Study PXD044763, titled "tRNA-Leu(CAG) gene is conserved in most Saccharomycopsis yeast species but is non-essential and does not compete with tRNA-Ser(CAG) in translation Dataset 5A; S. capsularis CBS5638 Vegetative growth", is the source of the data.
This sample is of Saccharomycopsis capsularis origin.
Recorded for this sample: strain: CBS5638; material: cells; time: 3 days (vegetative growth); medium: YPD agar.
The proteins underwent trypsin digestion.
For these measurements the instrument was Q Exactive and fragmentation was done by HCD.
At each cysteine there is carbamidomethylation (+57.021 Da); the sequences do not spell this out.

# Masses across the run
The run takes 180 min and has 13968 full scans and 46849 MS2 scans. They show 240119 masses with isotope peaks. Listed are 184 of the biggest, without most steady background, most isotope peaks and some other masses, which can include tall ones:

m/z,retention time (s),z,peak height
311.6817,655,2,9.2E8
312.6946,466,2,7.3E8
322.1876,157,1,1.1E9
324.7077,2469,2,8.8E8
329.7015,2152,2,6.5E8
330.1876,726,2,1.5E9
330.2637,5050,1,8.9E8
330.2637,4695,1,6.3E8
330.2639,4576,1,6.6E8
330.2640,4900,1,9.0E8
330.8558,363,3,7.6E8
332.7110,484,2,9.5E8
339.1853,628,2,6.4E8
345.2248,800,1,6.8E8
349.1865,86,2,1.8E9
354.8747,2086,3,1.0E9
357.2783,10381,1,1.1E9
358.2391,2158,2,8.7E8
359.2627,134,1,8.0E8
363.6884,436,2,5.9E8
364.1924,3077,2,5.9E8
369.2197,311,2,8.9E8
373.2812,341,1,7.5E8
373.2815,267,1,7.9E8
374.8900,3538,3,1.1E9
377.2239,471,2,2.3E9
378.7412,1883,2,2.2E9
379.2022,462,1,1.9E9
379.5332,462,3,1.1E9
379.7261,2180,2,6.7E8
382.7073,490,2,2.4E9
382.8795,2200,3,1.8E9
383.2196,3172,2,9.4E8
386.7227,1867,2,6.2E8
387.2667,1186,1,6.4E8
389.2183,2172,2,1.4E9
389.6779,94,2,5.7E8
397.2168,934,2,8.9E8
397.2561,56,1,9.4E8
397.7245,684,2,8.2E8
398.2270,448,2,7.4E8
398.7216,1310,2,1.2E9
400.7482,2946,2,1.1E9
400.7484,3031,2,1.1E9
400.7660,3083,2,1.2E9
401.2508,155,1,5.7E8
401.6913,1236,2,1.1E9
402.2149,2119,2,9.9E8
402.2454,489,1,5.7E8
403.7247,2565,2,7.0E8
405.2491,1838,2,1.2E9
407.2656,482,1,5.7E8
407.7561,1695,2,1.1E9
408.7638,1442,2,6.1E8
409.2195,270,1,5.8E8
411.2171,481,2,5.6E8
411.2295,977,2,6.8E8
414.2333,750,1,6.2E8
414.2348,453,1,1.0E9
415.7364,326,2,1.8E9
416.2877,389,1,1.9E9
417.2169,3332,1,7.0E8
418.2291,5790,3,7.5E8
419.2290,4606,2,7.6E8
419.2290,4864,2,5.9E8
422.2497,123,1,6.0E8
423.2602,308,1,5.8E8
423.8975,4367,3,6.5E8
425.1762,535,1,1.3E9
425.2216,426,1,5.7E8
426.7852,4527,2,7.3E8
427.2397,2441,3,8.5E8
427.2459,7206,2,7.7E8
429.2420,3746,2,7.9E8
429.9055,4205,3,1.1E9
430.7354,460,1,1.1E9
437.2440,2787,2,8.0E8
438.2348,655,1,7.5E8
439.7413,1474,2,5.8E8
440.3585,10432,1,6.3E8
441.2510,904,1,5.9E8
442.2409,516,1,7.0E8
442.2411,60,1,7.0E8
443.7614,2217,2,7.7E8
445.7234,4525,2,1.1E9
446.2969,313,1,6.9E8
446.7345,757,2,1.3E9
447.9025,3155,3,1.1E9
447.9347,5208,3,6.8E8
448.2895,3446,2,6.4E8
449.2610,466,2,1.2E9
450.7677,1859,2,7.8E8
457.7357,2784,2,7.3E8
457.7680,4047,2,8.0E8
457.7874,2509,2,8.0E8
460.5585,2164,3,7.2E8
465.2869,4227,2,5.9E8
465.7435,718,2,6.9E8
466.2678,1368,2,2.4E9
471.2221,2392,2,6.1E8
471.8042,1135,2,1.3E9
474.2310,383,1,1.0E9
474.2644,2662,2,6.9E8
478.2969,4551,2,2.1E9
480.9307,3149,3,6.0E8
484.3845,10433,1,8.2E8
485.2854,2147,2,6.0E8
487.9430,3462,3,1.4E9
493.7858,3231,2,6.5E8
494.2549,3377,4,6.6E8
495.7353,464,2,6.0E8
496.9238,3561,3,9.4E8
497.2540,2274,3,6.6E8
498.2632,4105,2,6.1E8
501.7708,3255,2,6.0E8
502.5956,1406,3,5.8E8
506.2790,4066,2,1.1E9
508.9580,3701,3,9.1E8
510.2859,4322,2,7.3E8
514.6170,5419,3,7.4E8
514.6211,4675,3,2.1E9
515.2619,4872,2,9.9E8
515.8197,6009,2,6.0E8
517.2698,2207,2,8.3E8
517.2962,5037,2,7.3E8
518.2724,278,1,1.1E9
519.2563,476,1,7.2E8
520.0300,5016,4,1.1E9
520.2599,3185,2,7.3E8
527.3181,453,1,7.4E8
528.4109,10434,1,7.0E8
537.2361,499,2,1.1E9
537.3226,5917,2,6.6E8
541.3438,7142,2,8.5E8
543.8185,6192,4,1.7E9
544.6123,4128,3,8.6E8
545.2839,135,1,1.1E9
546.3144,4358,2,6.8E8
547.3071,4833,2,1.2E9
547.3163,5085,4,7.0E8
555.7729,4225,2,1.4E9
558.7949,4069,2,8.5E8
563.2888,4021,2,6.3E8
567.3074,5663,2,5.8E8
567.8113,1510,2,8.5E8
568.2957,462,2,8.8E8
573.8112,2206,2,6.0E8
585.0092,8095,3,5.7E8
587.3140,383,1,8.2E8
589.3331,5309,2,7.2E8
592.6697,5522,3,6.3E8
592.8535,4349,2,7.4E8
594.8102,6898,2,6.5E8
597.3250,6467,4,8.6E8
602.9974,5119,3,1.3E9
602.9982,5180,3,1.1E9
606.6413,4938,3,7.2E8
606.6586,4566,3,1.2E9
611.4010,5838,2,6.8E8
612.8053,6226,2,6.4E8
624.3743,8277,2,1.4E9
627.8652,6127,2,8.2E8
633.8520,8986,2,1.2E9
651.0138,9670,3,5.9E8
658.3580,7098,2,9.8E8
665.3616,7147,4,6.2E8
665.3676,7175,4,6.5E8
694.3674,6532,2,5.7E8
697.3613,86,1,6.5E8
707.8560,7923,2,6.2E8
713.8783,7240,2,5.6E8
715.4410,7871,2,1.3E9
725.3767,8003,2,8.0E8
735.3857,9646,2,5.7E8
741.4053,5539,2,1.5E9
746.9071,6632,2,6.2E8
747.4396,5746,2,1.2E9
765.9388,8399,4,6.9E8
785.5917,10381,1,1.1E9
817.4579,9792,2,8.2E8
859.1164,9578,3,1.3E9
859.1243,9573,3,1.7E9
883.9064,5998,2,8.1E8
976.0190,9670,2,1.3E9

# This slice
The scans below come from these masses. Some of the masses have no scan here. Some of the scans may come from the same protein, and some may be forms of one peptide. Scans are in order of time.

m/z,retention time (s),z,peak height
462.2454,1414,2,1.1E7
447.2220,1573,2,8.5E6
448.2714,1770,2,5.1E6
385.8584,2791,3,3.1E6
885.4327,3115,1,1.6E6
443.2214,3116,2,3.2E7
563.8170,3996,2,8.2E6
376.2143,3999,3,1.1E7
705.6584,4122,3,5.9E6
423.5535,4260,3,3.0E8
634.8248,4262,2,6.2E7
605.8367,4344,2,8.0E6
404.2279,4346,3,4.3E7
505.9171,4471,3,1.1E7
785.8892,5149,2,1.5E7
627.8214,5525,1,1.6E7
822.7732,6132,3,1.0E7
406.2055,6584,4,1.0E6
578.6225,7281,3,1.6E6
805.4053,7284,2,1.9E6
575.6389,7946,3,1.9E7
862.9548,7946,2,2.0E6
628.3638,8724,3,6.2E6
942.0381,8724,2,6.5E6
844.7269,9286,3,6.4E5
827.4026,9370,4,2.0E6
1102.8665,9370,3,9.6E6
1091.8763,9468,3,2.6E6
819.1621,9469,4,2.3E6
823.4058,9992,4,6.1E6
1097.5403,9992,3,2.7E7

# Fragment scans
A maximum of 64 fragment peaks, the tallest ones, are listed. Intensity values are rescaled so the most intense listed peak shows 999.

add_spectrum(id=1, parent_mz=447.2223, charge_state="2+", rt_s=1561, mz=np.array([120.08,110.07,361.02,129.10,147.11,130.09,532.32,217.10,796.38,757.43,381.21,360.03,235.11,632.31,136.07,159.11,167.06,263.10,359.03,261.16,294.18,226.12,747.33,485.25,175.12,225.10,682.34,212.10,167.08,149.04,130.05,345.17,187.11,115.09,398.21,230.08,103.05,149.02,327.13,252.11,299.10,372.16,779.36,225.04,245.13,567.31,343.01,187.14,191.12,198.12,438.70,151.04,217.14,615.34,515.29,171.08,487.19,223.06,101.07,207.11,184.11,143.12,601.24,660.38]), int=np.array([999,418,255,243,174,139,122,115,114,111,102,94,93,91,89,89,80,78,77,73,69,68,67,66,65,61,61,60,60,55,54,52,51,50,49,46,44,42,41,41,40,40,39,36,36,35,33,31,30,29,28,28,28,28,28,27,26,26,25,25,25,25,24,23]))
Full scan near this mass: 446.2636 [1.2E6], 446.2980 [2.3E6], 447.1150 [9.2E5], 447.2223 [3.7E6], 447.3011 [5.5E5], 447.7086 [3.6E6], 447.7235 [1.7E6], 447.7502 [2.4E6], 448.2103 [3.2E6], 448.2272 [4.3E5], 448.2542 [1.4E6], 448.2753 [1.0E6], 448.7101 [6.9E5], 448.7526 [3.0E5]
Top hit: PNDSVSFK
P(correct): 99%
Protein: NADH-cytochrome b5 reductase (DASC09_002400, A0AAV5QES5, Saccharomycopsis crataegensis)
Peaks accounted for:
imm(F)	120.08
y1-H2O	129.10
y1-NH3	130.09
y1	147.11
a2	184.11
b2	212.10
y2	294.18
b3	327.13
y3	381.21
y5	567.31
y6	682.34
b7	747.33
y7-NH3	779.36
y7	796.38

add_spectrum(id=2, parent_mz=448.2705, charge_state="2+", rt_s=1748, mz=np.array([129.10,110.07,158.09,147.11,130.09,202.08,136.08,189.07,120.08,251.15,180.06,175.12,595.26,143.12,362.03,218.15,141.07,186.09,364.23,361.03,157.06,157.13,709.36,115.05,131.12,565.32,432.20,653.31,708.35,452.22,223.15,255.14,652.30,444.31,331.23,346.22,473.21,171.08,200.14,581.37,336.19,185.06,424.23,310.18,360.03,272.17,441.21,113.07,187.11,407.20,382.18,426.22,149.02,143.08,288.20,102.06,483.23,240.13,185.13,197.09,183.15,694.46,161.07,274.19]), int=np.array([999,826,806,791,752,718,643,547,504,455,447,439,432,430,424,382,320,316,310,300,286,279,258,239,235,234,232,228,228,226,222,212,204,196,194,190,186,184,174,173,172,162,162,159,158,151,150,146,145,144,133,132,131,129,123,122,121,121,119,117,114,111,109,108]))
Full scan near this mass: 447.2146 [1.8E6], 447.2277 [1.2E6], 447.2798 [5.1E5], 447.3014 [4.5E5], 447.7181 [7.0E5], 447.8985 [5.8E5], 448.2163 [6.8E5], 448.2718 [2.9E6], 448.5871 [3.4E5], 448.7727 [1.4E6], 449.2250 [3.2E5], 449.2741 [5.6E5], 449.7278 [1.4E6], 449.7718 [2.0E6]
Top hit: SNLHILAK
P(correct): 99%
Protein: DNA-directed DNA polymerase (DASC09_014030, A0AAV5QIV3, Saccharomycopsis crataegensis)
Peaks accounted for:
imm(H)	110.07
y1-H2O	129.10
y1-NH3	130.09
y1	147.11
b2-NH3	185.06
y2-H2O	200.14
b2	202.08
y2	218.15
y3	331.23
int LHI	364.23
a4	424.23
y4	444.31
b4	452.22
y5	581.37
y6	694.46

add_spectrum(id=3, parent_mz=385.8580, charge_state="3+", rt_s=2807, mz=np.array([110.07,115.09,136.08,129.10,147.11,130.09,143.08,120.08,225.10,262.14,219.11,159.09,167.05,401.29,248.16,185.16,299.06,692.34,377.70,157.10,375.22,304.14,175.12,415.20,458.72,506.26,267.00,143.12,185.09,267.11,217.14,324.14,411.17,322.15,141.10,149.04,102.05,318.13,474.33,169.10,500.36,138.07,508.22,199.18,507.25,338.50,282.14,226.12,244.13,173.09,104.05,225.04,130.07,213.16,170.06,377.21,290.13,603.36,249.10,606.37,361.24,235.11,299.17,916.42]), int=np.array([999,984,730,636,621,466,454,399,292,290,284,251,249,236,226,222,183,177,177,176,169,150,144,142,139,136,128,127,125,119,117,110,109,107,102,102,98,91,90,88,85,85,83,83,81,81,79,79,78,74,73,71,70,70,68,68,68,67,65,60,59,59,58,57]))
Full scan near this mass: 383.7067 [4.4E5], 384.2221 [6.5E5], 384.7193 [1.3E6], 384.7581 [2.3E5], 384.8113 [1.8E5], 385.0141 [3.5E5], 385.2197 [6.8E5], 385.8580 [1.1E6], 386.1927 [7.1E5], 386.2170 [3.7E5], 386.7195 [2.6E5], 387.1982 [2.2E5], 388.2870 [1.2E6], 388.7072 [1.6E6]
Top hit: AAPSHWMLDK
P(correct): 99%
Protein: 40S ribosomal protein S4 (DASC09_021130, A0AAV5QIW6, Saccharomycopsis crataegensis)
Peaks accounted for:
imm(M)	104.05
imm(H)	110.07
a2	115.09
y1-H2O	129.10
y1-NH3	130.09
int AP-CO	141.10
b2	143.08
y1	147.11
int PS-CO	157.10
imm(W)	159.09
int AP	169.10
int PS	185.09
int SH	225.10
y2-H2O	244.13
y2	262.14
int WM-CO	290.13
int PSH-H2O	304.14
int WM	318.13
int PSH	322.15
int HW	324.14
y8^3	338.50
y3	375.22
int SHW	411.17
y6^2	415.20
y7^2	458.72
y4	506.26
int PSHW	508.22
y5	692.34
y7	916.42

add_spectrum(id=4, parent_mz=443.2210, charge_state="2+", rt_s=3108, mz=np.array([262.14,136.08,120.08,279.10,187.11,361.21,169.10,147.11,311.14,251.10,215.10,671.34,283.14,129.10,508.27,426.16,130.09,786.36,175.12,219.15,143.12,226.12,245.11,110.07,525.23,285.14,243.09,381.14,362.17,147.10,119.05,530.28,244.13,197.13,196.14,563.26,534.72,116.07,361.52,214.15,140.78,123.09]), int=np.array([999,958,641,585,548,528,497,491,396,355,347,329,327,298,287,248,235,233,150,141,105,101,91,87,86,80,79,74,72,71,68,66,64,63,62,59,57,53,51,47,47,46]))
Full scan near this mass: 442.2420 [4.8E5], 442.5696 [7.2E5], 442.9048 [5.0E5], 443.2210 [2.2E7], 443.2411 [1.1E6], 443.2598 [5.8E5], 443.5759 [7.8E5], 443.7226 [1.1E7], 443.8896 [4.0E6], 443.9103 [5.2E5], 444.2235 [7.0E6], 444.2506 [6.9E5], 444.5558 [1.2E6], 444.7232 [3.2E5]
Top hit: VDYFVDK
P(correct): 99%
Protein: NADH-cytochrome b5 reductase (DASC09_002400, A0AAV5QES5, Saccharomycopsis crataegensis)
Peaks accounted for:
imm(F)	120.08
y1-H2O	129.10
y1-NH3	130.09
imm(Y)	136.08
y1	147.11
a2	187.11
b2	215.10
y2-H2O	244.13
y2-NH3	245.11
int DY-CO	251.10
y2	262.14
int DY	279.10
int YF-CO	283.14
int YF	311.14
y3	361.21
int FVD	362.17
int DYF	426.16
y4	508.27
b4	525.23
y5	671.34
y6	786.36

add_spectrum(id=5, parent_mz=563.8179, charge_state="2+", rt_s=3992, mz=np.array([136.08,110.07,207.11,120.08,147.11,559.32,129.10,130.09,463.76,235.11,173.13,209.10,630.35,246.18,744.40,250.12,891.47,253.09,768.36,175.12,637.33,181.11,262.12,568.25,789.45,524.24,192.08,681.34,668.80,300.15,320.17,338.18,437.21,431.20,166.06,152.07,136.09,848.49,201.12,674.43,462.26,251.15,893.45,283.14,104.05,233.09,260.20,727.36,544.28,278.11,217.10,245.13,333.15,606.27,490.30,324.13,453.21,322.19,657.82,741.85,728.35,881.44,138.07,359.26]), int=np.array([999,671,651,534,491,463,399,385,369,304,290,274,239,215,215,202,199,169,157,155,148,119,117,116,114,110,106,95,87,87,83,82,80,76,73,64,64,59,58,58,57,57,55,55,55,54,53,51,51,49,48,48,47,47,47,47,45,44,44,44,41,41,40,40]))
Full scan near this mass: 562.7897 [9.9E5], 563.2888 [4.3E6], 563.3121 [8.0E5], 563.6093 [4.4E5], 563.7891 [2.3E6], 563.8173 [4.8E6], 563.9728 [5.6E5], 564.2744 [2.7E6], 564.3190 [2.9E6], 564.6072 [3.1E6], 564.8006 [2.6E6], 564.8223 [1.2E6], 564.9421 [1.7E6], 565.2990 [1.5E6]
Top hit: SLHDAIMIVK
P(correct): 99%
Protein: T-complex protein 1 subunit eta (DASC09_019350, A0AAV5QJQ4, Saccharomycopsis crataegensis)
Peaks accounted for:
imm(M)	104.05
imm(H)	110.07
y1-H2O	129.10
y1-NH3	130.09
y1	147.11
a2	173.13
b2	201.12
y2	246.18
int DAI	300.15
b3-H2O	320.17
int HDA	324.13
b3	338.18
y3	359.26
int DAIM	431.20
int LHDA	437.21
b4	453.21
y8^2	463.76
y4	490.30
b5	524.24
b6	637.33
y6	674.43
b7	768.36
y7	789.45
b8	881.44

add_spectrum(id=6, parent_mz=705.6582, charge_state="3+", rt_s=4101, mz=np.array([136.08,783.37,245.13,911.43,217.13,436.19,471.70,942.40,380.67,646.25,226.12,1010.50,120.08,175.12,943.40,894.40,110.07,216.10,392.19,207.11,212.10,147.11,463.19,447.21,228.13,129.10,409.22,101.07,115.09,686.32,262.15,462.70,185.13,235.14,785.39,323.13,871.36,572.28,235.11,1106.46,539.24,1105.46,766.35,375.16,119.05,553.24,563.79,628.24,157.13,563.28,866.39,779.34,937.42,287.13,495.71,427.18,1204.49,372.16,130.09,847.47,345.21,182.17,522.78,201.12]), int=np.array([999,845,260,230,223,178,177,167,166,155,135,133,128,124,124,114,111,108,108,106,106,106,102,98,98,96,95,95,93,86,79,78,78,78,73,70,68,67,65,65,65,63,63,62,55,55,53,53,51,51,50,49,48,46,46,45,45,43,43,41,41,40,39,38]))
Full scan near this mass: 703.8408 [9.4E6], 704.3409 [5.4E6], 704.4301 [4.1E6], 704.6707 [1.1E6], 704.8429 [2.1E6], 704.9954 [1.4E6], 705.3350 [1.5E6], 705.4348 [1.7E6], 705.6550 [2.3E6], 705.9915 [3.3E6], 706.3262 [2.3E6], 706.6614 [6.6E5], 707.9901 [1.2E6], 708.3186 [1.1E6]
Top hit: unidentified

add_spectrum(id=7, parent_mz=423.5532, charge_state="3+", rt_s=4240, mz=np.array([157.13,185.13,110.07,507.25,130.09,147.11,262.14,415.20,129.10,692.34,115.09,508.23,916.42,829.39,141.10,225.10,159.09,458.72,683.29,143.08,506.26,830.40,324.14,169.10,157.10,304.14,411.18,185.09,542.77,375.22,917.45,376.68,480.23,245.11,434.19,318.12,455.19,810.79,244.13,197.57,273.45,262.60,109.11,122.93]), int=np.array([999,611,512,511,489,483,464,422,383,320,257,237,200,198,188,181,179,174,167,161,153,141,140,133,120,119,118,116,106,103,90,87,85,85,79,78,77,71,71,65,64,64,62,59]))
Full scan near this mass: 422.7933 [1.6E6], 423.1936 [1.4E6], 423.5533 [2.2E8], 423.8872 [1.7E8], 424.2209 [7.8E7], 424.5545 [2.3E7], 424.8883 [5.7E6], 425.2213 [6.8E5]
Against scan 3, this peptide measures about 113.09 Da heavier. Recurring here: scan 3's y1, y2, y3, y4, y5, y6^2, y7 and y7^2.
Top hit: LAAPSHWMLDK
P(correct): 99%
Protein: 40S ribosomal protein S4 (DASC09_021130, A0AAV5QIW6, Saccharomycopsis crataegensis)
Peaks accounted for:
imm(H)	110.07
int AA-CO	115.09
y1-H2O	129.10
y1-NH3	130.09
int AP-CO	141.10
int AA	143.08
y1	147.11
int PS-CO	157.10
a2	157.13
imm(W)	159.09
int AP	169.10
int PS	185.09
b2	185.13
int SH	225.10
y2-H2O	244.13
y2-NH3	245.11
y2	262.14
int WM	318.12
int HW	324.14
y3	375.22
int SHW	411.18
y6^2	415.20
int HWM	455.19
y7^2	458.72
y4	506.26
y8^2	507.25
y9^2	542.77
y5	692.34
y6	829.39
y7	916.42

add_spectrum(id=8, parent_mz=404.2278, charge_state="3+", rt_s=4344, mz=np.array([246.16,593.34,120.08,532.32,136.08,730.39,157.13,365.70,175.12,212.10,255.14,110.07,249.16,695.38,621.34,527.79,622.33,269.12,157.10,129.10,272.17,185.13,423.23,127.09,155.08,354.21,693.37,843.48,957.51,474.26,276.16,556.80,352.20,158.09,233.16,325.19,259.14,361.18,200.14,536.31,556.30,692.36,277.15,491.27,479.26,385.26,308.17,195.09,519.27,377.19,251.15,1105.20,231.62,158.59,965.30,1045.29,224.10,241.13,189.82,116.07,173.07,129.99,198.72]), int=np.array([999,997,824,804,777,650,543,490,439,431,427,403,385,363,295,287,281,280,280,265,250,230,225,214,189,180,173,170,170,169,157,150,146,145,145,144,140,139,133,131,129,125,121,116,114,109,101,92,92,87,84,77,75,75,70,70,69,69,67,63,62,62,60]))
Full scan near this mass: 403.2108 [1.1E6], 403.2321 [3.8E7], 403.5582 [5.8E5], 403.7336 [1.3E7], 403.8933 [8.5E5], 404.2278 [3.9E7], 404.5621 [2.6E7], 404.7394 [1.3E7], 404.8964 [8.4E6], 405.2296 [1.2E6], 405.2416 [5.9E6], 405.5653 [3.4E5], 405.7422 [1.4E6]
Top hit: VGPNLHGIFTR
P(correct): 99%
Protein: Cytochrome c isoform 1 (DASC09_016170, A0AAV5QI83, Saccharomycopsis crataegensis)
Peaks accounted for:
imm(H)	110.07
imm(F)	120.08
a2	129.10
b2	157.10
y1-NH3	158.09
y1	175.12
y2-NH3	259.14
int GPN	269.12
y2	276.16
int LHG	308.17
int PNL	325.19
y9^3	352.20
y6^2	365.70
y3	423.23
y8^2	479.26
int PNLHG	519.27
y9^2	527.79
y4	536.31
y10^2	556.30
y10^2 iso1	556.80
y5	593.34
y6	730.39
y7	843.48
y8	957.51

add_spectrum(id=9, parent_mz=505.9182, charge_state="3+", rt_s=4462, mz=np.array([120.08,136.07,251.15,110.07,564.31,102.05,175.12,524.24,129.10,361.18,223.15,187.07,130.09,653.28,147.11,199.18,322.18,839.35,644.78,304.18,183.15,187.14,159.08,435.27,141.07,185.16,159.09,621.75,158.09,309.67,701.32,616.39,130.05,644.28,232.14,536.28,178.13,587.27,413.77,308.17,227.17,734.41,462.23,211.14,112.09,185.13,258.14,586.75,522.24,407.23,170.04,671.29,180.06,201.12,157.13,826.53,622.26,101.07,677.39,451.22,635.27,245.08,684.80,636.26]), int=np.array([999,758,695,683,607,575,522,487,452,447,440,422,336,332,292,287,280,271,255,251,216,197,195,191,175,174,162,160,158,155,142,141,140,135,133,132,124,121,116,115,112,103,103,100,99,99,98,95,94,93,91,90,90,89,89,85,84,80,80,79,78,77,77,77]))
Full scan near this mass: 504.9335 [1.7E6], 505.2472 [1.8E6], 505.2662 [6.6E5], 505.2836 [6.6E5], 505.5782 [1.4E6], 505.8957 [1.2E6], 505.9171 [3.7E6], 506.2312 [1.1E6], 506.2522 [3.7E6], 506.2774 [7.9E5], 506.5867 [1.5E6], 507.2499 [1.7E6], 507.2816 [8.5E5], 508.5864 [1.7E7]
Top hit: HLALEIGEEYGER
P(correct): 99%
Protein: 26S proteasome regulatory subunit RPN1 (DASC09_015400, A0AAV5QI99, Saccharomycopsis crataegensis)
Peaks accounted for:
imm(E)	102.05
imm(H)	110.07
imm(R-NH3)	112.09
imm(Y)	136.07
int LA-CO	157.13
y1-NH3	158.09
int GE-CO	159.08
y1	175.12
int LA	185.13
int GE	187.07
a2	223.15
b2	251.15
b3-H2O	304.18
b3	322.18
y3	361.18
b4	435.27
y4	524.24
b5	564.31
y5-H2O	635.27
y5-NH3	636.26
y5	653.28
b6	677.39
b7	734.41
y7	839.35

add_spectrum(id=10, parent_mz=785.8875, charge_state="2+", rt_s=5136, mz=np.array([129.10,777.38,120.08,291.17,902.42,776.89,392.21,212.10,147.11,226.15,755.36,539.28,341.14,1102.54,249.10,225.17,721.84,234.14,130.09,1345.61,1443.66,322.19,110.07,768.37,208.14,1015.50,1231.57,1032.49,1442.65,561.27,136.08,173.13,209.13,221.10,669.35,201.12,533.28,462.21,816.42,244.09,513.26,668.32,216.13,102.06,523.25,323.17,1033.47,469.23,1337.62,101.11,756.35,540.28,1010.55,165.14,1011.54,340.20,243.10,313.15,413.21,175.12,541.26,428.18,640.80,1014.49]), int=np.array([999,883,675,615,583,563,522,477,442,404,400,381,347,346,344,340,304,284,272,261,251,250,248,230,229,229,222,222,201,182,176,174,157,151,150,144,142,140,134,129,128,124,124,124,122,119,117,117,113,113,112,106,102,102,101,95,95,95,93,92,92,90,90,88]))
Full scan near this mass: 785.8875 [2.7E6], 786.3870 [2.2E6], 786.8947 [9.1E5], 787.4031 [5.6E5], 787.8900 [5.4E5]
Top hit: KPNESIFSEFTGSK
P(correct): 99%
Protein: 2-oxoglutarate dehydrogenase, mitochondrial (DASC09_060480, A0AAV5QVJ2, Saccharomycopsis crataegensis)
Peaks accounted for:
a1	101.11
imm(E)	102.06
imm(F)	120.08
y1-H2O	129.10
y1-NH3	130.09
y1	147.11
int SI-CO	173.13
int SI	201.12
b2-H2O	208.14
b2-NH3	209.13
int PN	212.10
y2-H2O	216.13
b2	226.15
y2	234.14
int NE	244.09
y3	291.17
b3-H2O	322.19
b3-NH3	323.17
b3	340.20
int PNE	341.14
y4	392.21
int PNES	428.18
b4	469.23
y5	539.28
b11^2	640.80
y6	668.32
b6	669.35
y13^2	721.84
y7	755.36
p-H2O^2	776.89
p-NH3^2	777.38
b7	816.42
y8	902.42
b9-H2O	1014.49
y9	1015.50
b9	1032.49
y10	1102.54
y11	1231.57
b12	1337.62
y12	1345.61
y13	1442.65
y13 iso1	1443.66

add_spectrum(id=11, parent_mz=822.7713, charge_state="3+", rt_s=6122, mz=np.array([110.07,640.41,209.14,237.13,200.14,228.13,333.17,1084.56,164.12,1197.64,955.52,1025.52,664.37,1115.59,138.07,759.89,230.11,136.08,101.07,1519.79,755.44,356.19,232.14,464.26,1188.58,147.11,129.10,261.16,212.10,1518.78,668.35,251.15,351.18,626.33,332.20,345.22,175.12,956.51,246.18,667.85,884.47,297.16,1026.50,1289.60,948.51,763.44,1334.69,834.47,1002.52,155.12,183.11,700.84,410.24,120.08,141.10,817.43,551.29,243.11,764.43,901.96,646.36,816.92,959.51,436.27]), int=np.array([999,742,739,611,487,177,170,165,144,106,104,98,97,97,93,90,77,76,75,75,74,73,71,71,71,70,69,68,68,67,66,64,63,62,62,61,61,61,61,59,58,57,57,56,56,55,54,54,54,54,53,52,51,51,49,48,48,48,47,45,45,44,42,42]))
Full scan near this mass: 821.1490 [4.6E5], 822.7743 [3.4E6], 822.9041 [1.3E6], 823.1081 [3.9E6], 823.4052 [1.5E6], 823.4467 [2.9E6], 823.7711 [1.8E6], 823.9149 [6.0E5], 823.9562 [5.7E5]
Top hit: HVNLSLVANPSHLEAEDPVVLGR
P(correct): 99%
Protein: 2-oxoglutarate dehydrogenase, mitochondrial (DASC09_060480, A0AAV5QVJ2, Saccharomycopsis crataegensis)
Peaks accounted for:
imm(H)	110.07
y1	175.12
int NL-CO	200.14
a2	209.14
int NP	212.10
int NL	228.13
y2	232.14
b2	237.13
int HL	251.15
b3-H2O	333.17
y3	345.22
b3	351.18
a4	436.27
b4	464.26
b5	551.29
b12-H2O^2	626.33
y6	640.41
b6-H2O	646.36
b6	664.37
y12^2	667.85
y12^2 iso1	668.35
y7	755.44
y14^2	759.89
b7	763.44
y15^2	816.92
b8	834.47
y8	884.47
y17^2	901.96
b9	948.51
y9	955.52
y10	1084.56
y21^2	1115.59
y11	1197.64
y12	1334.69
y14	1518.78
y14 iso1	1519.79

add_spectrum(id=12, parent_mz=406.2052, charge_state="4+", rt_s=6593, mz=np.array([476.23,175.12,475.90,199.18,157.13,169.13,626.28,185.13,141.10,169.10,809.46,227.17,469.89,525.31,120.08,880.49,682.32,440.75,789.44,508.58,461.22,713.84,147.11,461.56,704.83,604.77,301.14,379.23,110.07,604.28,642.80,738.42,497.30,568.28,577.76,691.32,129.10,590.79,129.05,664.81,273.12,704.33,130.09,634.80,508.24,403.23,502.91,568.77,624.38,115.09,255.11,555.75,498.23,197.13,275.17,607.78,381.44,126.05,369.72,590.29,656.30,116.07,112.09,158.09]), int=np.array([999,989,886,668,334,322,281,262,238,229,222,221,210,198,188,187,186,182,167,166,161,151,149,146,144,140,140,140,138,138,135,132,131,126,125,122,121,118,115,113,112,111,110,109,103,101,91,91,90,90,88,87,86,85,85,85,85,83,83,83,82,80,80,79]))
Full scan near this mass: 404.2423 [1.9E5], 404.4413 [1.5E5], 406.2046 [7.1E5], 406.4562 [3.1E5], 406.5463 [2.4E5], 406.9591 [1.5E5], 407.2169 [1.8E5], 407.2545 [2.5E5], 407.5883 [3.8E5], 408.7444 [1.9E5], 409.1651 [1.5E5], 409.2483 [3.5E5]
Top hit: no reliable match

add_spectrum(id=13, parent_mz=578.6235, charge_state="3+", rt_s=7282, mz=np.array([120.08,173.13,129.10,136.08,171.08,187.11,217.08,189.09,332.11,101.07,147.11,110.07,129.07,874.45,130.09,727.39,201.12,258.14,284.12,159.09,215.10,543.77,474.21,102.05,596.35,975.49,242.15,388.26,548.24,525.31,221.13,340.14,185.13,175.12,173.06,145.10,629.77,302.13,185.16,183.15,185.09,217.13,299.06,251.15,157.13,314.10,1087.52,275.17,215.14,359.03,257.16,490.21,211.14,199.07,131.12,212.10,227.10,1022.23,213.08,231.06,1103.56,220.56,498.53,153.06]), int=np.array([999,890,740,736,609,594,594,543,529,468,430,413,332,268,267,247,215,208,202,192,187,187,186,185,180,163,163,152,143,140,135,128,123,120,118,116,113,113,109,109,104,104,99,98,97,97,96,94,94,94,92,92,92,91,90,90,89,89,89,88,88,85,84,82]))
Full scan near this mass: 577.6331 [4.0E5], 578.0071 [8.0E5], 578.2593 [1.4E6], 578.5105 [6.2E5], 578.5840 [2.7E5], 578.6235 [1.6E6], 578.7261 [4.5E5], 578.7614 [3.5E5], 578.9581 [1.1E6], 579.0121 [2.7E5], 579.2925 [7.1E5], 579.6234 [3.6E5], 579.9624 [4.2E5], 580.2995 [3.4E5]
Top hit: TDDVSLQTFMAHLQK
P(correct): 99%
Protein: Protein transport protein SEC23 (DASC09_014200, A0AAV5QHX8, Saccharomycopsis crataegensis)
Peaks accounted for:
imm(Q)	101.07
imm(H)	110.07
imm(F)	120.08
y1-H2O	129.10
y1-NH3	130.09
y1	147.11
a2	189.09
b2-H2O	199.07
b2	217.08
y2-H2O	257.16
y2-NH3	258.14
y2	275.17
int DVS-H2O	284.12
int DVS	302.13
b3-H2O	314.10
b3	332.11
int MAH	340.14
y3	388.26
y4	525.31
y9-NH3^2	543.77
y5	596.35
y6	727.39
y7	874.45
y8	975.49
y9	1103.56

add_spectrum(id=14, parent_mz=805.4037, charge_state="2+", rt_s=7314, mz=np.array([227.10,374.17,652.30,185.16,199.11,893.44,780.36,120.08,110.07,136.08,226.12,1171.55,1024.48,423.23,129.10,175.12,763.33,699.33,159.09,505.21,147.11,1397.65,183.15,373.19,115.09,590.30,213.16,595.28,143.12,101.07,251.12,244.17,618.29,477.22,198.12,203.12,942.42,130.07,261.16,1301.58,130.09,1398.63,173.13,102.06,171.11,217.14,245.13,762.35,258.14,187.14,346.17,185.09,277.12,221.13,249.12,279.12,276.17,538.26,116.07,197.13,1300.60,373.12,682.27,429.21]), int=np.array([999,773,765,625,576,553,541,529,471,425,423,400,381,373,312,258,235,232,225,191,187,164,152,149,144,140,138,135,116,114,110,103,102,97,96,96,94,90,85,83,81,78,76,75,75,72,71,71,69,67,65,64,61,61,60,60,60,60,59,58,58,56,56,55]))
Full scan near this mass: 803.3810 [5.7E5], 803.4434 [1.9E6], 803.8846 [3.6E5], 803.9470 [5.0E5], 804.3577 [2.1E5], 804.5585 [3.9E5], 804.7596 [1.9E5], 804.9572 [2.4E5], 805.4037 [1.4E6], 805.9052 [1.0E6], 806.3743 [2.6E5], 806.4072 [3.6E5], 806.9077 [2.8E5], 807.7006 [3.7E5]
Top hit: VIPQ[+0.9840]FMLQGGDFTR
P(correct): 99%
Protein: Peptidyl-prolyl cis-trans isomerase (DASC09_021490, A0AAV5QJB2, Saccharomycopsis crataegensis)
Peaks accounted for:
imm(Q)	101.07
imm(F)	120.08
y1	175.12
a2	185.16
int PQ[+0.9840]-CO	199.11
b2	213.16
int ML-CO	217.14
int FT-CO	221.13
int PQ[+0.9840]	227.10
int ML	245.13
int FT	249.12
int FM-CO	251.12
y2	276.17
int Q[+0.9840]F	277.12
int FM	279.12
int PQ[+0.9840]F	374.17
y3	423.23
int PQ[+0.9840]FM	505.21
y4	538.26
y5	595.28
int PQ[+0.9840]FML	618.29
y6	652.30
y12^2	699.33
y7-H2O	762.35
y7-NH3	763.33
y7	780.36
y8	893.44
y9	1024.48
y10	1171.55
y11	1300.60
y12	1397.65

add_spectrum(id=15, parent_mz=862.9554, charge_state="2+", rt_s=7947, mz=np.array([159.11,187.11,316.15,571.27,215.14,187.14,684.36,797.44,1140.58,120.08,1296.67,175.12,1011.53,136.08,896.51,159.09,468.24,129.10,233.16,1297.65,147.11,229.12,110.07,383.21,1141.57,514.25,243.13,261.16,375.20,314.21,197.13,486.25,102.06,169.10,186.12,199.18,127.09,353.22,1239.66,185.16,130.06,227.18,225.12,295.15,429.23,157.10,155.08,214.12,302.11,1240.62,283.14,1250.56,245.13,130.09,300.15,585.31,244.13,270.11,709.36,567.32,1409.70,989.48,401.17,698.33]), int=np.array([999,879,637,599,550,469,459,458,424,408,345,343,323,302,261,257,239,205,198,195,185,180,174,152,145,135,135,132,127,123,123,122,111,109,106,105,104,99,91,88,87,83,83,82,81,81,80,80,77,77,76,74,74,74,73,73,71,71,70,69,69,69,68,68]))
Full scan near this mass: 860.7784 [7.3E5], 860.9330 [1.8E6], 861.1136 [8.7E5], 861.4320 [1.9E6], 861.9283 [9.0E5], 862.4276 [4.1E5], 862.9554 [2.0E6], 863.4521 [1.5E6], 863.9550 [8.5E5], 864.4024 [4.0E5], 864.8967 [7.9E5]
Top hit: SVELGVEDVIIGMAHR
P(correct): 99%
Protein: 2-oxoglutarate dehydrogenase, mitochondrial (DASC09_060480, A0AAV5QVJ2, Saccharomycopsis crataegensis)
Peaks accounted for:
imm(E)	102.06
imm(H)	110.07
int GV-CO	129.10
int GV	157.10
a2	159.11
b2-H2O	169.10
y1	175.12
b2	187.11
int II-CO	199.18
int EL-CO	215.14
int EL-H2O	225.12
int II	227.18
int VE	229.12
int EL	243.13
y2-NH3	295.15
int ELG	300.15
b3	316.15
y3	383.21
b4	429.23
b5-H2O	468.24
b5	486.25
y4	514.25
b6-H2O	567.32
y5	571.27
y6	684.36
y7	797.44
y8	896.51
y9	1011.53
y10	1140.58
y11	1239.66
y12	1296.67

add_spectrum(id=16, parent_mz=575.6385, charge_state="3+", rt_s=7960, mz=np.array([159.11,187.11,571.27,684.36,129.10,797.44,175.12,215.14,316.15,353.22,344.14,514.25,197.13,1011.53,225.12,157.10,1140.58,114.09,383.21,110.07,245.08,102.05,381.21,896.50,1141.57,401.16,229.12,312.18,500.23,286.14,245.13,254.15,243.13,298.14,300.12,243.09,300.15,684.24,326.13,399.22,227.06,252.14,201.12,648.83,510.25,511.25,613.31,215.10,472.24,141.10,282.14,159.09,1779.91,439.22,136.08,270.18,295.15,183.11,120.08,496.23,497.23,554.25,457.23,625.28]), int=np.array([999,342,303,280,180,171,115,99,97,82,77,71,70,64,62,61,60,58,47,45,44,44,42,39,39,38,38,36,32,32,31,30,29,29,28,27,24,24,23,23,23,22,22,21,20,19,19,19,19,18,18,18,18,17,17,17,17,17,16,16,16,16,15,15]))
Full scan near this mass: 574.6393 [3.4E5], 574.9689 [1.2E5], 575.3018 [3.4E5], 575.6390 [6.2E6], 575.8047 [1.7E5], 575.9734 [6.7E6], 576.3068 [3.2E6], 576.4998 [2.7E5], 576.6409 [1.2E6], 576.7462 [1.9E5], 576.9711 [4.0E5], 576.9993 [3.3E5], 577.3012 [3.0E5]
Same neutral mass as scan 15, at another charge and at about the same time. The peaks in common include scan 15's y3, y4, y5, y6, y7, y8, y9 and y10.
Top hit: SVELGVEDVIIGMAHR
P(correct): 99%
Protein: 2-oxoglutarate dehydrogenase, mitochondrial (DASC09_060480, A0AAV5QVJ2, Saccharomycopsis crataegensis)
Peaks accounted for:
imm(E)	102.05
imm(H)	110.07
int GV-CO	129.10
int GV	157.10
a2	159.11
y1	175.12
b2	187.11
int VE-CO	201.12
int DV	215.10
int EL-CO	215.14
int EL-H2O	225.12
int ED-H2O	227.06
int VE	229.12
int EL	243.13
int ED	245.08
int LGV	270.18
int ELG-H2O	282.14
y5^2	286.14
y2-NH3	295.15
b3-H2O	298.14
int ELG	300.15
y2	312.18
b3	316.15
int VED-H2O	326.13
int VED	344.14
y3	383.21
y7^2	399.22
int GVED	401.16
int EDVI	457.23
y4-NH3	497.23
y4	514.25
y5-NH3	554.25
y5	571.27
y12^2	648.83
y6	684.36
y7	797.44
y8	896.50
y9	1011.53
y10	1140.58

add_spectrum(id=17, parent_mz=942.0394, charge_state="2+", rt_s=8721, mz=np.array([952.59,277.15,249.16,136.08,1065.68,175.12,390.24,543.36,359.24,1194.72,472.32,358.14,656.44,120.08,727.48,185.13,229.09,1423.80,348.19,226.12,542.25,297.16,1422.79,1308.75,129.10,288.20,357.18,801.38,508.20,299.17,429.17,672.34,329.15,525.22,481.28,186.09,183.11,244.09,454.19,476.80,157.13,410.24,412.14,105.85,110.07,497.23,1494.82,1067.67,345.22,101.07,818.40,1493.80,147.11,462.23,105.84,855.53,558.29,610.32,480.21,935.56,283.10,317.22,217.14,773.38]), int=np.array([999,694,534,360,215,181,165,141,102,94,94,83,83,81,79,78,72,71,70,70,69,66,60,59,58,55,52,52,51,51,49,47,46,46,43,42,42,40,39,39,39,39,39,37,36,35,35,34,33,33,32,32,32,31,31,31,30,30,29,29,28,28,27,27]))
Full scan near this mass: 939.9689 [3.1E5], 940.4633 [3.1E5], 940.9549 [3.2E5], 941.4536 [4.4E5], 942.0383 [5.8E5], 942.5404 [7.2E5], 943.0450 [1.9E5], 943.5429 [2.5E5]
Top hit: IYLANNELPQALALAIR
P(correct): 99%
Protein: 26S proteasome regulatory subunit RPN1 (DASC09_015400, A0AAV5QI99, Saccharomycopsis crataegensis)
Peaks accounted for:
imm(Q)	101.07
imm(Y)	136.08
int LA-CO	157.13
y1	175.12
int LA	185.13
int AN	186.09
int PQ	226.12
int NN	229.09
int NE	244.09
a2	249.16
b2	277.15
y2	288.20
int PQA	297.16
int LAN	299.17
int YLA	348.19
int NEL	357.18
int NNE	358.14
y3	359.24
b3	390.24
int LPQA	410.24
int ANNE	429.17
int YLAN	462.23
y4	472.32
y9^2	476.80
int PQALA	481.28
y5	543.36
b5-NH3	558.29
y6	656.44
b6-NH3	672.34
y7	727.48
b7-NH3	801.38
b7	818.40
y8	855.53
y9-NH3	935.56
y9	952.59
y10	1065.68
y11	1194.72
y12	1308.75
y13	1422.79
y13 iso1	1423.80

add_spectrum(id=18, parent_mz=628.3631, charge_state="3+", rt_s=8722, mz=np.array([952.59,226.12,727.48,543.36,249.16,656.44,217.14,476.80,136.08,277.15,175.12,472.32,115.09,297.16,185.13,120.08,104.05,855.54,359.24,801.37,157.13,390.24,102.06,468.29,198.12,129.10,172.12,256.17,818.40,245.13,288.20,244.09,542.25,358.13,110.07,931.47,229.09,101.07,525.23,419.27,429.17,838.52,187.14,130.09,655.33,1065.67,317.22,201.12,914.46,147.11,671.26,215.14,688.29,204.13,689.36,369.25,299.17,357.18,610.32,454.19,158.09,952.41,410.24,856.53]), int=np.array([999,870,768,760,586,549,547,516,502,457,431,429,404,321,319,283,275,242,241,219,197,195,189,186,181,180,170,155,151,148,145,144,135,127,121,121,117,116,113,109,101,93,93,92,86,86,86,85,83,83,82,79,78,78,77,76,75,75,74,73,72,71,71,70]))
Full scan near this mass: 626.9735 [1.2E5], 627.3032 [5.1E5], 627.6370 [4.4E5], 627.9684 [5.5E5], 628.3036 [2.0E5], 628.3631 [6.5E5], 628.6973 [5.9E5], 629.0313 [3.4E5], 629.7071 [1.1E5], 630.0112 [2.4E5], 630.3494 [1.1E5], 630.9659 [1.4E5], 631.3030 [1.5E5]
Same neutral mass as scan 17, at another charge and at about the same time. Recurring here: scan 17's y4, y5, y6, y7, y8, y9, y9^2 and y10.
Top hit: IYLANNELPQALALAIR
P(correct): 99%
Protein: 26S proteasome regulatory subunit RPN1 (DASC09_015400, A0AAV5QI99, Saccharomycopsis crataegensis)
Peaks accounted for:
imm(Q)	101.07
imm(E)	102.06
imm(Y)	136.08
int LA-CO	157.13
y1-NH3	158.09
y1	175.12
int LA	185.13
int PQ-CO	198.12
int PQ	226.12
int NN	229.09
int NE	244.09
a2	249.16
int ALA	256.17
b2	277.15
y2	288.20
int PQA	297.16
int LAN	299.17
int NEL	357.18
int NNE	358.13
y3	359.24
int ALAL	369.25
b3	390.24
int LPQA	410.24
int ANNE	429.17
y9-NH3^2	468.29
y4	472.32
y9^2	476.80
y5	543.36
y6	656.44
b6	689.36
y7	727.48
b7-NH3	801.37
b7	818.40
y8-NH3	838.52
y8	855.54
b8-NH3	914.46
y9	952.59
y10	1065.67

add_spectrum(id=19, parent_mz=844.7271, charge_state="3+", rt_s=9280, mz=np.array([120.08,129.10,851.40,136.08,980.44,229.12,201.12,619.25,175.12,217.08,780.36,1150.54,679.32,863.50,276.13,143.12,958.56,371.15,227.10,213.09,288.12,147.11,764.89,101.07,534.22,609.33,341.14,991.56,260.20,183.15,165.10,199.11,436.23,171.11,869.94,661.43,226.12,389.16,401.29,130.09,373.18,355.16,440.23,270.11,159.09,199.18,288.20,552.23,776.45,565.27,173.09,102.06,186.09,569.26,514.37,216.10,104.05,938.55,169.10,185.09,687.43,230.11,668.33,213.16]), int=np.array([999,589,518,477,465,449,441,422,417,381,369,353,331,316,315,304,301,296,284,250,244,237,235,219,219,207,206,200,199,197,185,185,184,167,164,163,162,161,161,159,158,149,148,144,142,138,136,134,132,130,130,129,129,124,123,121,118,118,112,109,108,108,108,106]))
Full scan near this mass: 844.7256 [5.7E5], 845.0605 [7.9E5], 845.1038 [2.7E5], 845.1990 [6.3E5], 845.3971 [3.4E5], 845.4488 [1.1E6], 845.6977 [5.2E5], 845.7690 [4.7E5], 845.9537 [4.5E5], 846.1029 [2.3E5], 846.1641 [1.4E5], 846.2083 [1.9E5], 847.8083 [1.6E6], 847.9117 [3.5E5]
Top hit: TDATFPAGFMDVISLDATNENFR
P(correct): 90%
Protein: 40S ribosomal protein S4 (DASC09_021130, A0AAV5QIW6, Saccharomycopsis crataegensis)
Peaks accounted for:
imm(E)	102.06
imm(M)	104.05
imm(F)	120.08
y1	175.12
b2	217.08
int PAG	226.12
b3-H2O	270.11
int AGF	276.13
b3	288.12
b4-H2O	371.15
int FPAG	373.18
b4	389.16
y3	436.23
y4	565.27
int PAGFMD	619.25
y5	679.32
y6	780.36
y7	851.40

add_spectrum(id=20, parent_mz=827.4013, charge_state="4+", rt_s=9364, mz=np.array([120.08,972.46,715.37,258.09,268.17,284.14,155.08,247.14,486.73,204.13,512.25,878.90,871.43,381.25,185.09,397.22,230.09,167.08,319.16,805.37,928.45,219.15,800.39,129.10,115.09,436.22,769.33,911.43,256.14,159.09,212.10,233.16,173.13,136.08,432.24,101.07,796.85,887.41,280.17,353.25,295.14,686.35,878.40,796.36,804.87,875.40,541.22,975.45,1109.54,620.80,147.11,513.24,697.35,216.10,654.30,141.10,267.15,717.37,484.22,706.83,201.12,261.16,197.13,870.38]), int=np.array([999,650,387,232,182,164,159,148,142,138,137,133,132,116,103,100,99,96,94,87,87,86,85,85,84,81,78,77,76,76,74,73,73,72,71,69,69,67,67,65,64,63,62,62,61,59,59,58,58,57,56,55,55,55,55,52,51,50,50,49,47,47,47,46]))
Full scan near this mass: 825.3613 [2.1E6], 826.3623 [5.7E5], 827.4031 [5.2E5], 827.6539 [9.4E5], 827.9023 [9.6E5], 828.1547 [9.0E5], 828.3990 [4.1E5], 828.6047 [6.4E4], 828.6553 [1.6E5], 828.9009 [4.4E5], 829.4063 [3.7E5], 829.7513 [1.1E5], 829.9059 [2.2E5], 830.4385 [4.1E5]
Top hit: PGLLSM[+15.9949]ANAGPNTNGSQFFITTVPCPWLDGK
P(correct): 90%
Protein: Peptidyl-prolyl cis-trans isomerase (DASC09_021490, A0AAV5QJB2, Saccharomycopsis crataegensis)
Peaks accounted for:
imm(Q)	101.07
imm(F)	120.08
y1-H2O	129.10
y1	147.11
b2	155.08
imm(W)	159.09
int LS-CO	173.13
int VP	197.13
int LS	201.12
y2	204.13
int PN	212.10
int NT	216.10
int PC-CO	230.09
int FI-CO	233.16
int PW-CO	256.14
int PC	258.09
int FI	261.16
b3	268.17
int PW	284.14
y3	319.16
a4	353.25
b4	381.25
int PWL	397.22
y4	432.24
y8^2	486.73
int PWLD	512.25
int PCPW	541.22
b7	686.35
y6	715.37
int PCPWLD	769.33
b8	800.39
b9	871.43
y7	875.40
b10-NH3	911.43
b10	928.45
y8	972.46

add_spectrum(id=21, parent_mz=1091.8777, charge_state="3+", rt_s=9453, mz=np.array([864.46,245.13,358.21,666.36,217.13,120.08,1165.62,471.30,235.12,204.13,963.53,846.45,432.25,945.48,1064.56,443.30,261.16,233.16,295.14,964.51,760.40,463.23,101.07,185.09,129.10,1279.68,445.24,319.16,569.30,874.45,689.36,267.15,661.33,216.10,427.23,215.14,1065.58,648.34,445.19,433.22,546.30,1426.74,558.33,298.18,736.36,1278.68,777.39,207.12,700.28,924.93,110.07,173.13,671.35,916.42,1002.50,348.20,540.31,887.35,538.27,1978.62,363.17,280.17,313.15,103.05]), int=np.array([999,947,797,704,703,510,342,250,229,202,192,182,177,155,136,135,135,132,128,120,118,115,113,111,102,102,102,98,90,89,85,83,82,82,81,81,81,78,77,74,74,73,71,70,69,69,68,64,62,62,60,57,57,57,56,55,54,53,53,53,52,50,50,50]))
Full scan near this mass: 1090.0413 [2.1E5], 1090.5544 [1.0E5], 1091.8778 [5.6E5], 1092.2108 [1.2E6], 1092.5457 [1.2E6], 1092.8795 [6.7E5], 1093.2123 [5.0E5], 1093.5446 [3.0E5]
Top hit: PFLLSMANAGPDTNGSQFFITTVPTPHLDGK
P(correct): 99%
Protein: a variant or close relative of Peptidyl-prolyl cis-trans isomerase (DASC09_021490, A0AAV5QJB2, Saccharomycopsis crataegensis)
Peaks accounted for:
imm(Q)	101.07
imm(H)	110.07
imm(F)	120.08
y1-H2O	129.10
y2	204.13
int PH-CO	207.12
int IT	215.14
int TN	216.10
a2	217.13
int FL-CO	233.16
int PH	235.12
b2	245.13
int FL	261.16
int FF-CO	267.15
int TVP-H2O	280.17
int FF	295.14
int TVP	298.18
y3	319.16
int PHL	348.20
b3	358.21
int SQF	363.17
y4	432.25
int PTPH	433.22
a4	443.30
int LLSM	445.24
int PHLD	463.23
b4	471.30
b5-H2O	540.31
int PTPHL	546.30
b5	558.33
y5	569.30
y6-H2O	648.34
int PTPHLD	661.33
y6	666.36
b6-H2O	671.35
b6	689.36
b7	760.40
y8-H2O	846.45
y8	864.46
b8	874.45
b9	945.48
y9	963.53
b10	1002.50
y10	1064.56
y11	1165.62
y12	1278.68
y12 iso1	1279.68

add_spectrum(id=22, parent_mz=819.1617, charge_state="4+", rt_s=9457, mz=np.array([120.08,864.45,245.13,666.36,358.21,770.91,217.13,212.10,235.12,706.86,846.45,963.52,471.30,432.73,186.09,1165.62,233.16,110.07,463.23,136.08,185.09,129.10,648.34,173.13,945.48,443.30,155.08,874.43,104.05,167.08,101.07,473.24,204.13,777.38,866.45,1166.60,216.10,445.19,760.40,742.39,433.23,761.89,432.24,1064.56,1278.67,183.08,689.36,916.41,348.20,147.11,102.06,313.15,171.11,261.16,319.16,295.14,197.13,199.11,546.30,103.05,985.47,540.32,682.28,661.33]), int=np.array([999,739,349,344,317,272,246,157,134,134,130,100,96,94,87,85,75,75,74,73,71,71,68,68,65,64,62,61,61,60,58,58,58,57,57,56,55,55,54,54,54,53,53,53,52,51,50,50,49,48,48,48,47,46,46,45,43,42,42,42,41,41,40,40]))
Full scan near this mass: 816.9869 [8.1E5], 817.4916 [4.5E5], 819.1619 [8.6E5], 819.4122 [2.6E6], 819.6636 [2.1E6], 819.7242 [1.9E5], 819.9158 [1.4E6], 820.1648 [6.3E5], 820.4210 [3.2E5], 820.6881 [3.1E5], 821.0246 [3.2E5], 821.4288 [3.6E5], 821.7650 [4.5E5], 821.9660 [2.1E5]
The same neutral mass as scan 21, at another charge and at about the same time. The peaks in common include scan 21's y2, y3, y4, y6, y8, y9, y10 and y11.
Top hit: PFLLSMANAGPDTNGSQFFITTVPTPHLDGK
P(correct): 99%
Protein: a variant or close relative of Peptidyl-prolyl cis-trans isomerase (DASC09_021490, A0AAV5QJB2, Saccharomycopsis crataegensis)
Peaks accounted for:
imm(Q)	101.07
imm(M)	104.05
imm(H)	110.07
imm(F)	120.08
y1-H2O	129.10
y1	147.11
int GP	155.08
int PT-CO	171.11
int AN	186.09
int VP	197.13
int PT	199.11
y2	204.13
int TN	216.10
a2	217.13
int FL-CO	233.16
int PH	235.12
b2	245.13
int FL	261.16
int FF	295.14
y3	319.16
b3	358.21
y4	432.24
y8^2	432.73
a4	443.30
int PHLD	463.23
b4	471.30
b5-H2O	540.32
int PTPHL	546.30
y6-H2O	648.34
int PTPHLD	661.33
y6	666.36
b6	689.36
b7-H2O	742.39
b7	760.40
y8-H2O	846.45
y8	864.45
b9	945.48
y9	963.52
b10-NH3	985.47
y10	1064.56
y11	1165.62

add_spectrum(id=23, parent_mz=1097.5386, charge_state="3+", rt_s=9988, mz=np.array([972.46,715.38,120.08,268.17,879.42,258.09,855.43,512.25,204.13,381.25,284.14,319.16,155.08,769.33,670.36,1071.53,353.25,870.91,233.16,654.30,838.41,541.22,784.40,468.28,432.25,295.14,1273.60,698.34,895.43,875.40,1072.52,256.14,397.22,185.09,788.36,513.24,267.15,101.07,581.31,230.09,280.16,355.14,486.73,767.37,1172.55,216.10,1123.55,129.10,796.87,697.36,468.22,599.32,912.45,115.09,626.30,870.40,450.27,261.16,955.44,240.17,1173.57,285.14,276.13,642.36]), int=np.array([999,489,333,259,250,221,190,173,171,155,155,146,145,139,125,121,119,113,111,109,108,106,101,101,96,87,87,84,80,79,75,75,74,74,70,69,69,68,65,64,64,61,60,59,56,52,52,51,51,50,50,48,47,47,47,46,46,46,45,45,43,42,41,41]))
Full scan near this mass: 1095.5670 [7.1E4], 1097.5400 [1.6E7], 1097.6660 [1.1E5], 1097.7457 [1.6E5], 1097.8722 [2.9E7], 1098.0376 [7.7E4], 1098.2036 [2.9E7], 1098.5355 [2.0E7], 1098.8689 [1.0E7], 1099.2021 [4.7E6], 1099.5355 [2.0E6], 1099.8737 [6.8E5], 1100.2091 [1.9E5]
Relative to scan 20, this peptide measures about 15.98 Da lighter. Recurring here: scan 20's b4, y2, y3, y4, y6, y7, y8 and y8^2. Moved by the same mass: that scan's b7 to 670.36, b8 to 784.40, b9 to 855.43, b10 to 912.45.
Top hit: PGLLSMANAGPNTNGSQFFITTVPCPWLDGK
P(correct): 99%
Protein: Peptidyl-prolyl cis-trans isomerase (DASC09_021490, A0AAV5QJB2, Saccharomycopsis crataegensis)
Peaks accounted for:
imm(Q)	101.07
imm(F)	120.08
y1-H2O	129.10
b2	155.08
y2	204.13
int NT	216.10
int PC-CO	230.09
int FI-CO	233.16
a3	240.17
int PW-CO	256.14
int PC	258.09
int FI	261.16
int FF-CO	267.15
b3	268.17
int QF	276.13
int PW	284.14
int FF	295.14
y3	319.16
a4	353.25
int PCP	355.14
b4	381.25
int PWL	397.22
y4	432.25
b5-H2O	450.27
b5	468.28
y8^2	486.73
int PWLD	512.25
int PCPW	541.22
b6-H2O	581.31
b6	599.32
a7	642.36
int PCPWL	654.30
b7	670.36
y6-H2O	697.36
y6	715.38
b8-NH3	767.37
int PCPWLD	769.33
b8	784.40
b9-NH3	838.41
b9	855.43
y7	875.40
b10-NH3	895.43
b10	912.45
y8-NH3	955.44
y8	972.46
y9	1071.53
b12	1123.55

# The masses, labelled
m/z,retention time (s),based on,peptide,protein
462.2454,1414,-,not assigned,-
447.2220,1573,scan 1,PNDSVSFK,NADH-cytochrome b5 reductase (A0AAV5QES5)
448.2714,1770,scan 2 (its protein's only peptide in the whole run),SNLHILAK,DNA-directed DNA polymerase (A0AAV5QIV3) (rests on one peptide)
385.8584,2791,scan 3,AAPSHWMLDK,40S ribosomal protein S4 (A0AAV5QIW6)
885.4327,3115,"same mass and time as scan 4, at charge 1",VDYFVDK,NADH-cytochrome b5 reductase (A0AAV5QES5)
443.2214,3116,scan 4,VDYFVDK,NADH-cytochrome b5 reductase (A0AAV5QES5)
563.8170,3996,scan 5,SLHDAIMIVK,T-complex protein 1 subunit eta (A0AAV5QJQ4)
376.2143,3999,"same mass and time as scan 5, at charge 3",SLHDAIMIVK,T-complex protein 1 subunit eta (A0AAV5QJQ4)
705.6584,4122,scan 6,not assigned,-
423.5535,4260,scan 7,LAAPSHWMLDK,40S ribosomal protein S4 (A0AAV5QIW6)
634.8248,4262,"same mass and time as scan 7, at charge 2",LAAPSHWMLDK,40S ribosomal protein S4 (A0AAV5QIW6)
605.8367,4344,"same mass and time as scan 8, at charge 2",VGPNLHGIFTR,Cytochrome c isoform 1 (A0AAV5QI83)
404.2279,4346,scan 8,VGPNLHGIFTR,Cytochrome c isoform 1 (A0AAV5QI83)
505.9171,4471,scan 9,HLALEIGEEYGER,26S proteasome regulatory subunit RPN1 (A0AAV5QI99)
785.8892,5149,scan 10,KPNESIFSEFTGSK,"2-oxoglutarate dehydrogenase, mitochondrial (A0AAV5QVJ2)"
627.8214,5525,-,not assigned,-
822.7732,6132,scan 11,HVNLSLVANPSHLEAEDPVVLGR,"2-oxoglutarate dehydrogenase, mitochondrial (A0AAV5QVJ2)"
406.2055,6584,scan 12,not assigned,-
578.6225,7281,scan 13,TDDVSLQTFMAHLQK,Protein transport protein SEC23 (A0AAV5QHX8)
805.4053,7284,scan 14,VIPQ[+0.9840]FMLQGGDFTR,Peptidyl-prolyl cis-trans isomerase (A0AAV5QJB2)
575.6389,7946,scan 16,SVELGVEDVIIGMAHR,"2-oxoglutarate dehydrogenase, mitochondrial (A0AAV5QVJ2)"
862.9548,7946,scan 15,SVELGVEDVIIGMAHR,"2-oxoglutarate dehydrogenase, mitochondrial (A0AAV5QVJ2)"
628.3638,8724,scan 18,IYLANNELPQALALAIR,26S proteasome regulatory subunit RPN1 (A0AAV5QI99)
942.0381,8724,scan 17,IYLANNELPQALALAIR,26S proteasome regulatory subunit RPN1 (A0AAV5QI99)
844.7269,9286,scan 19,TDATFPAGFMDVISLDATNENFR,40S ribosomal protein S4 (A0AAV5QIW6)
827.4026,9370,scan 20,PGLLSM[+15.9949]ANAGPNTNGSQFFITTVPCPWLDGK,Peptidyl-prolyl cis-trans isomerase (A0AAV5QJB2)
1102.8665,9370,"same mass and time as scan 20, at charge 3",PGLLSM[+15.9949]ANAGPNTNGSQFFITTVPCPWLDGK,Peptidyl-prolyl cis-trans isomerase (A0AAV5QJB2)
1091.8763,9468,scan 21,PFLLSMANAGPDTNGSQFFITTVPTPHLDGK,a variant or close relative of Peptidyl-prolyl cis-trans isomerase (A0AAV5QJB2)
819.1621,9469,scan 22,PFLLSMANAGPDTNGSQFFITTVPTPHLDGK,a variant or close relative of Peptidyl-prolyl cis-trans isomerase (A0AAV5QJB2)
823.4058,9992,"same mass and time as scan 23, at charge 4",PGLLSMANAGPNTNGSQFFITTVPCPWLDGK,Peptidyl-prolyl cis-trans isomerase (A0AAV5QJB2)
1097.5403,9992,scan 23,PGLLSMANAGPNTNGSQFFITTVPCPWLDGK,Peptidyl-prolyl cis-trans isomerase (A0AAV5QJB2)

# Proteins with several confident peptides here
- Scans 1 and 4: 2 peptides of NADH-cytochrome b5 reductase (DASC09_002400, A0AAV5QES5, Saccharomycopsis crataegensis). These scans cover residues 131-138 and 214-220 of its 292 residues.
- Scans 3, 7 and 19: 3 peptides of 40S ribosomal protein S4 (DASC09_021130, A0AAV5QIW6, Saccharomycopsis crataegensis). These scans cover residues 12-22 and 78-100 of its 263 residues.
- Scans 9, 17 and 18: 2 peptides of 26S proteasome regulatory subunit RPN1 (DASC09_015400, A0AAV5QI99, Saccharomycopsis crataegensis). These scans cover residues 148-160 and 241-257 of its 922 residues.
- Scans 10, 11, 15 and 16: 3 peptides of 2-oxoglutarate dehydrogenase, mitochondrial (DASC09_060480, A0AAV5QVJ2, Saccharomycopsis crataegensis). These scans cover residues 286-301, 313-326 and 352-374 of its 1008 residues.
- Scans 14, 20, 21, 22 and 23: 3 peptides of Peptidyl-prolyl cis-trans isomerase (DASC09_021490, A0AAV5QJB2, Saccharomycopsis crataegensis) or of its close relatives.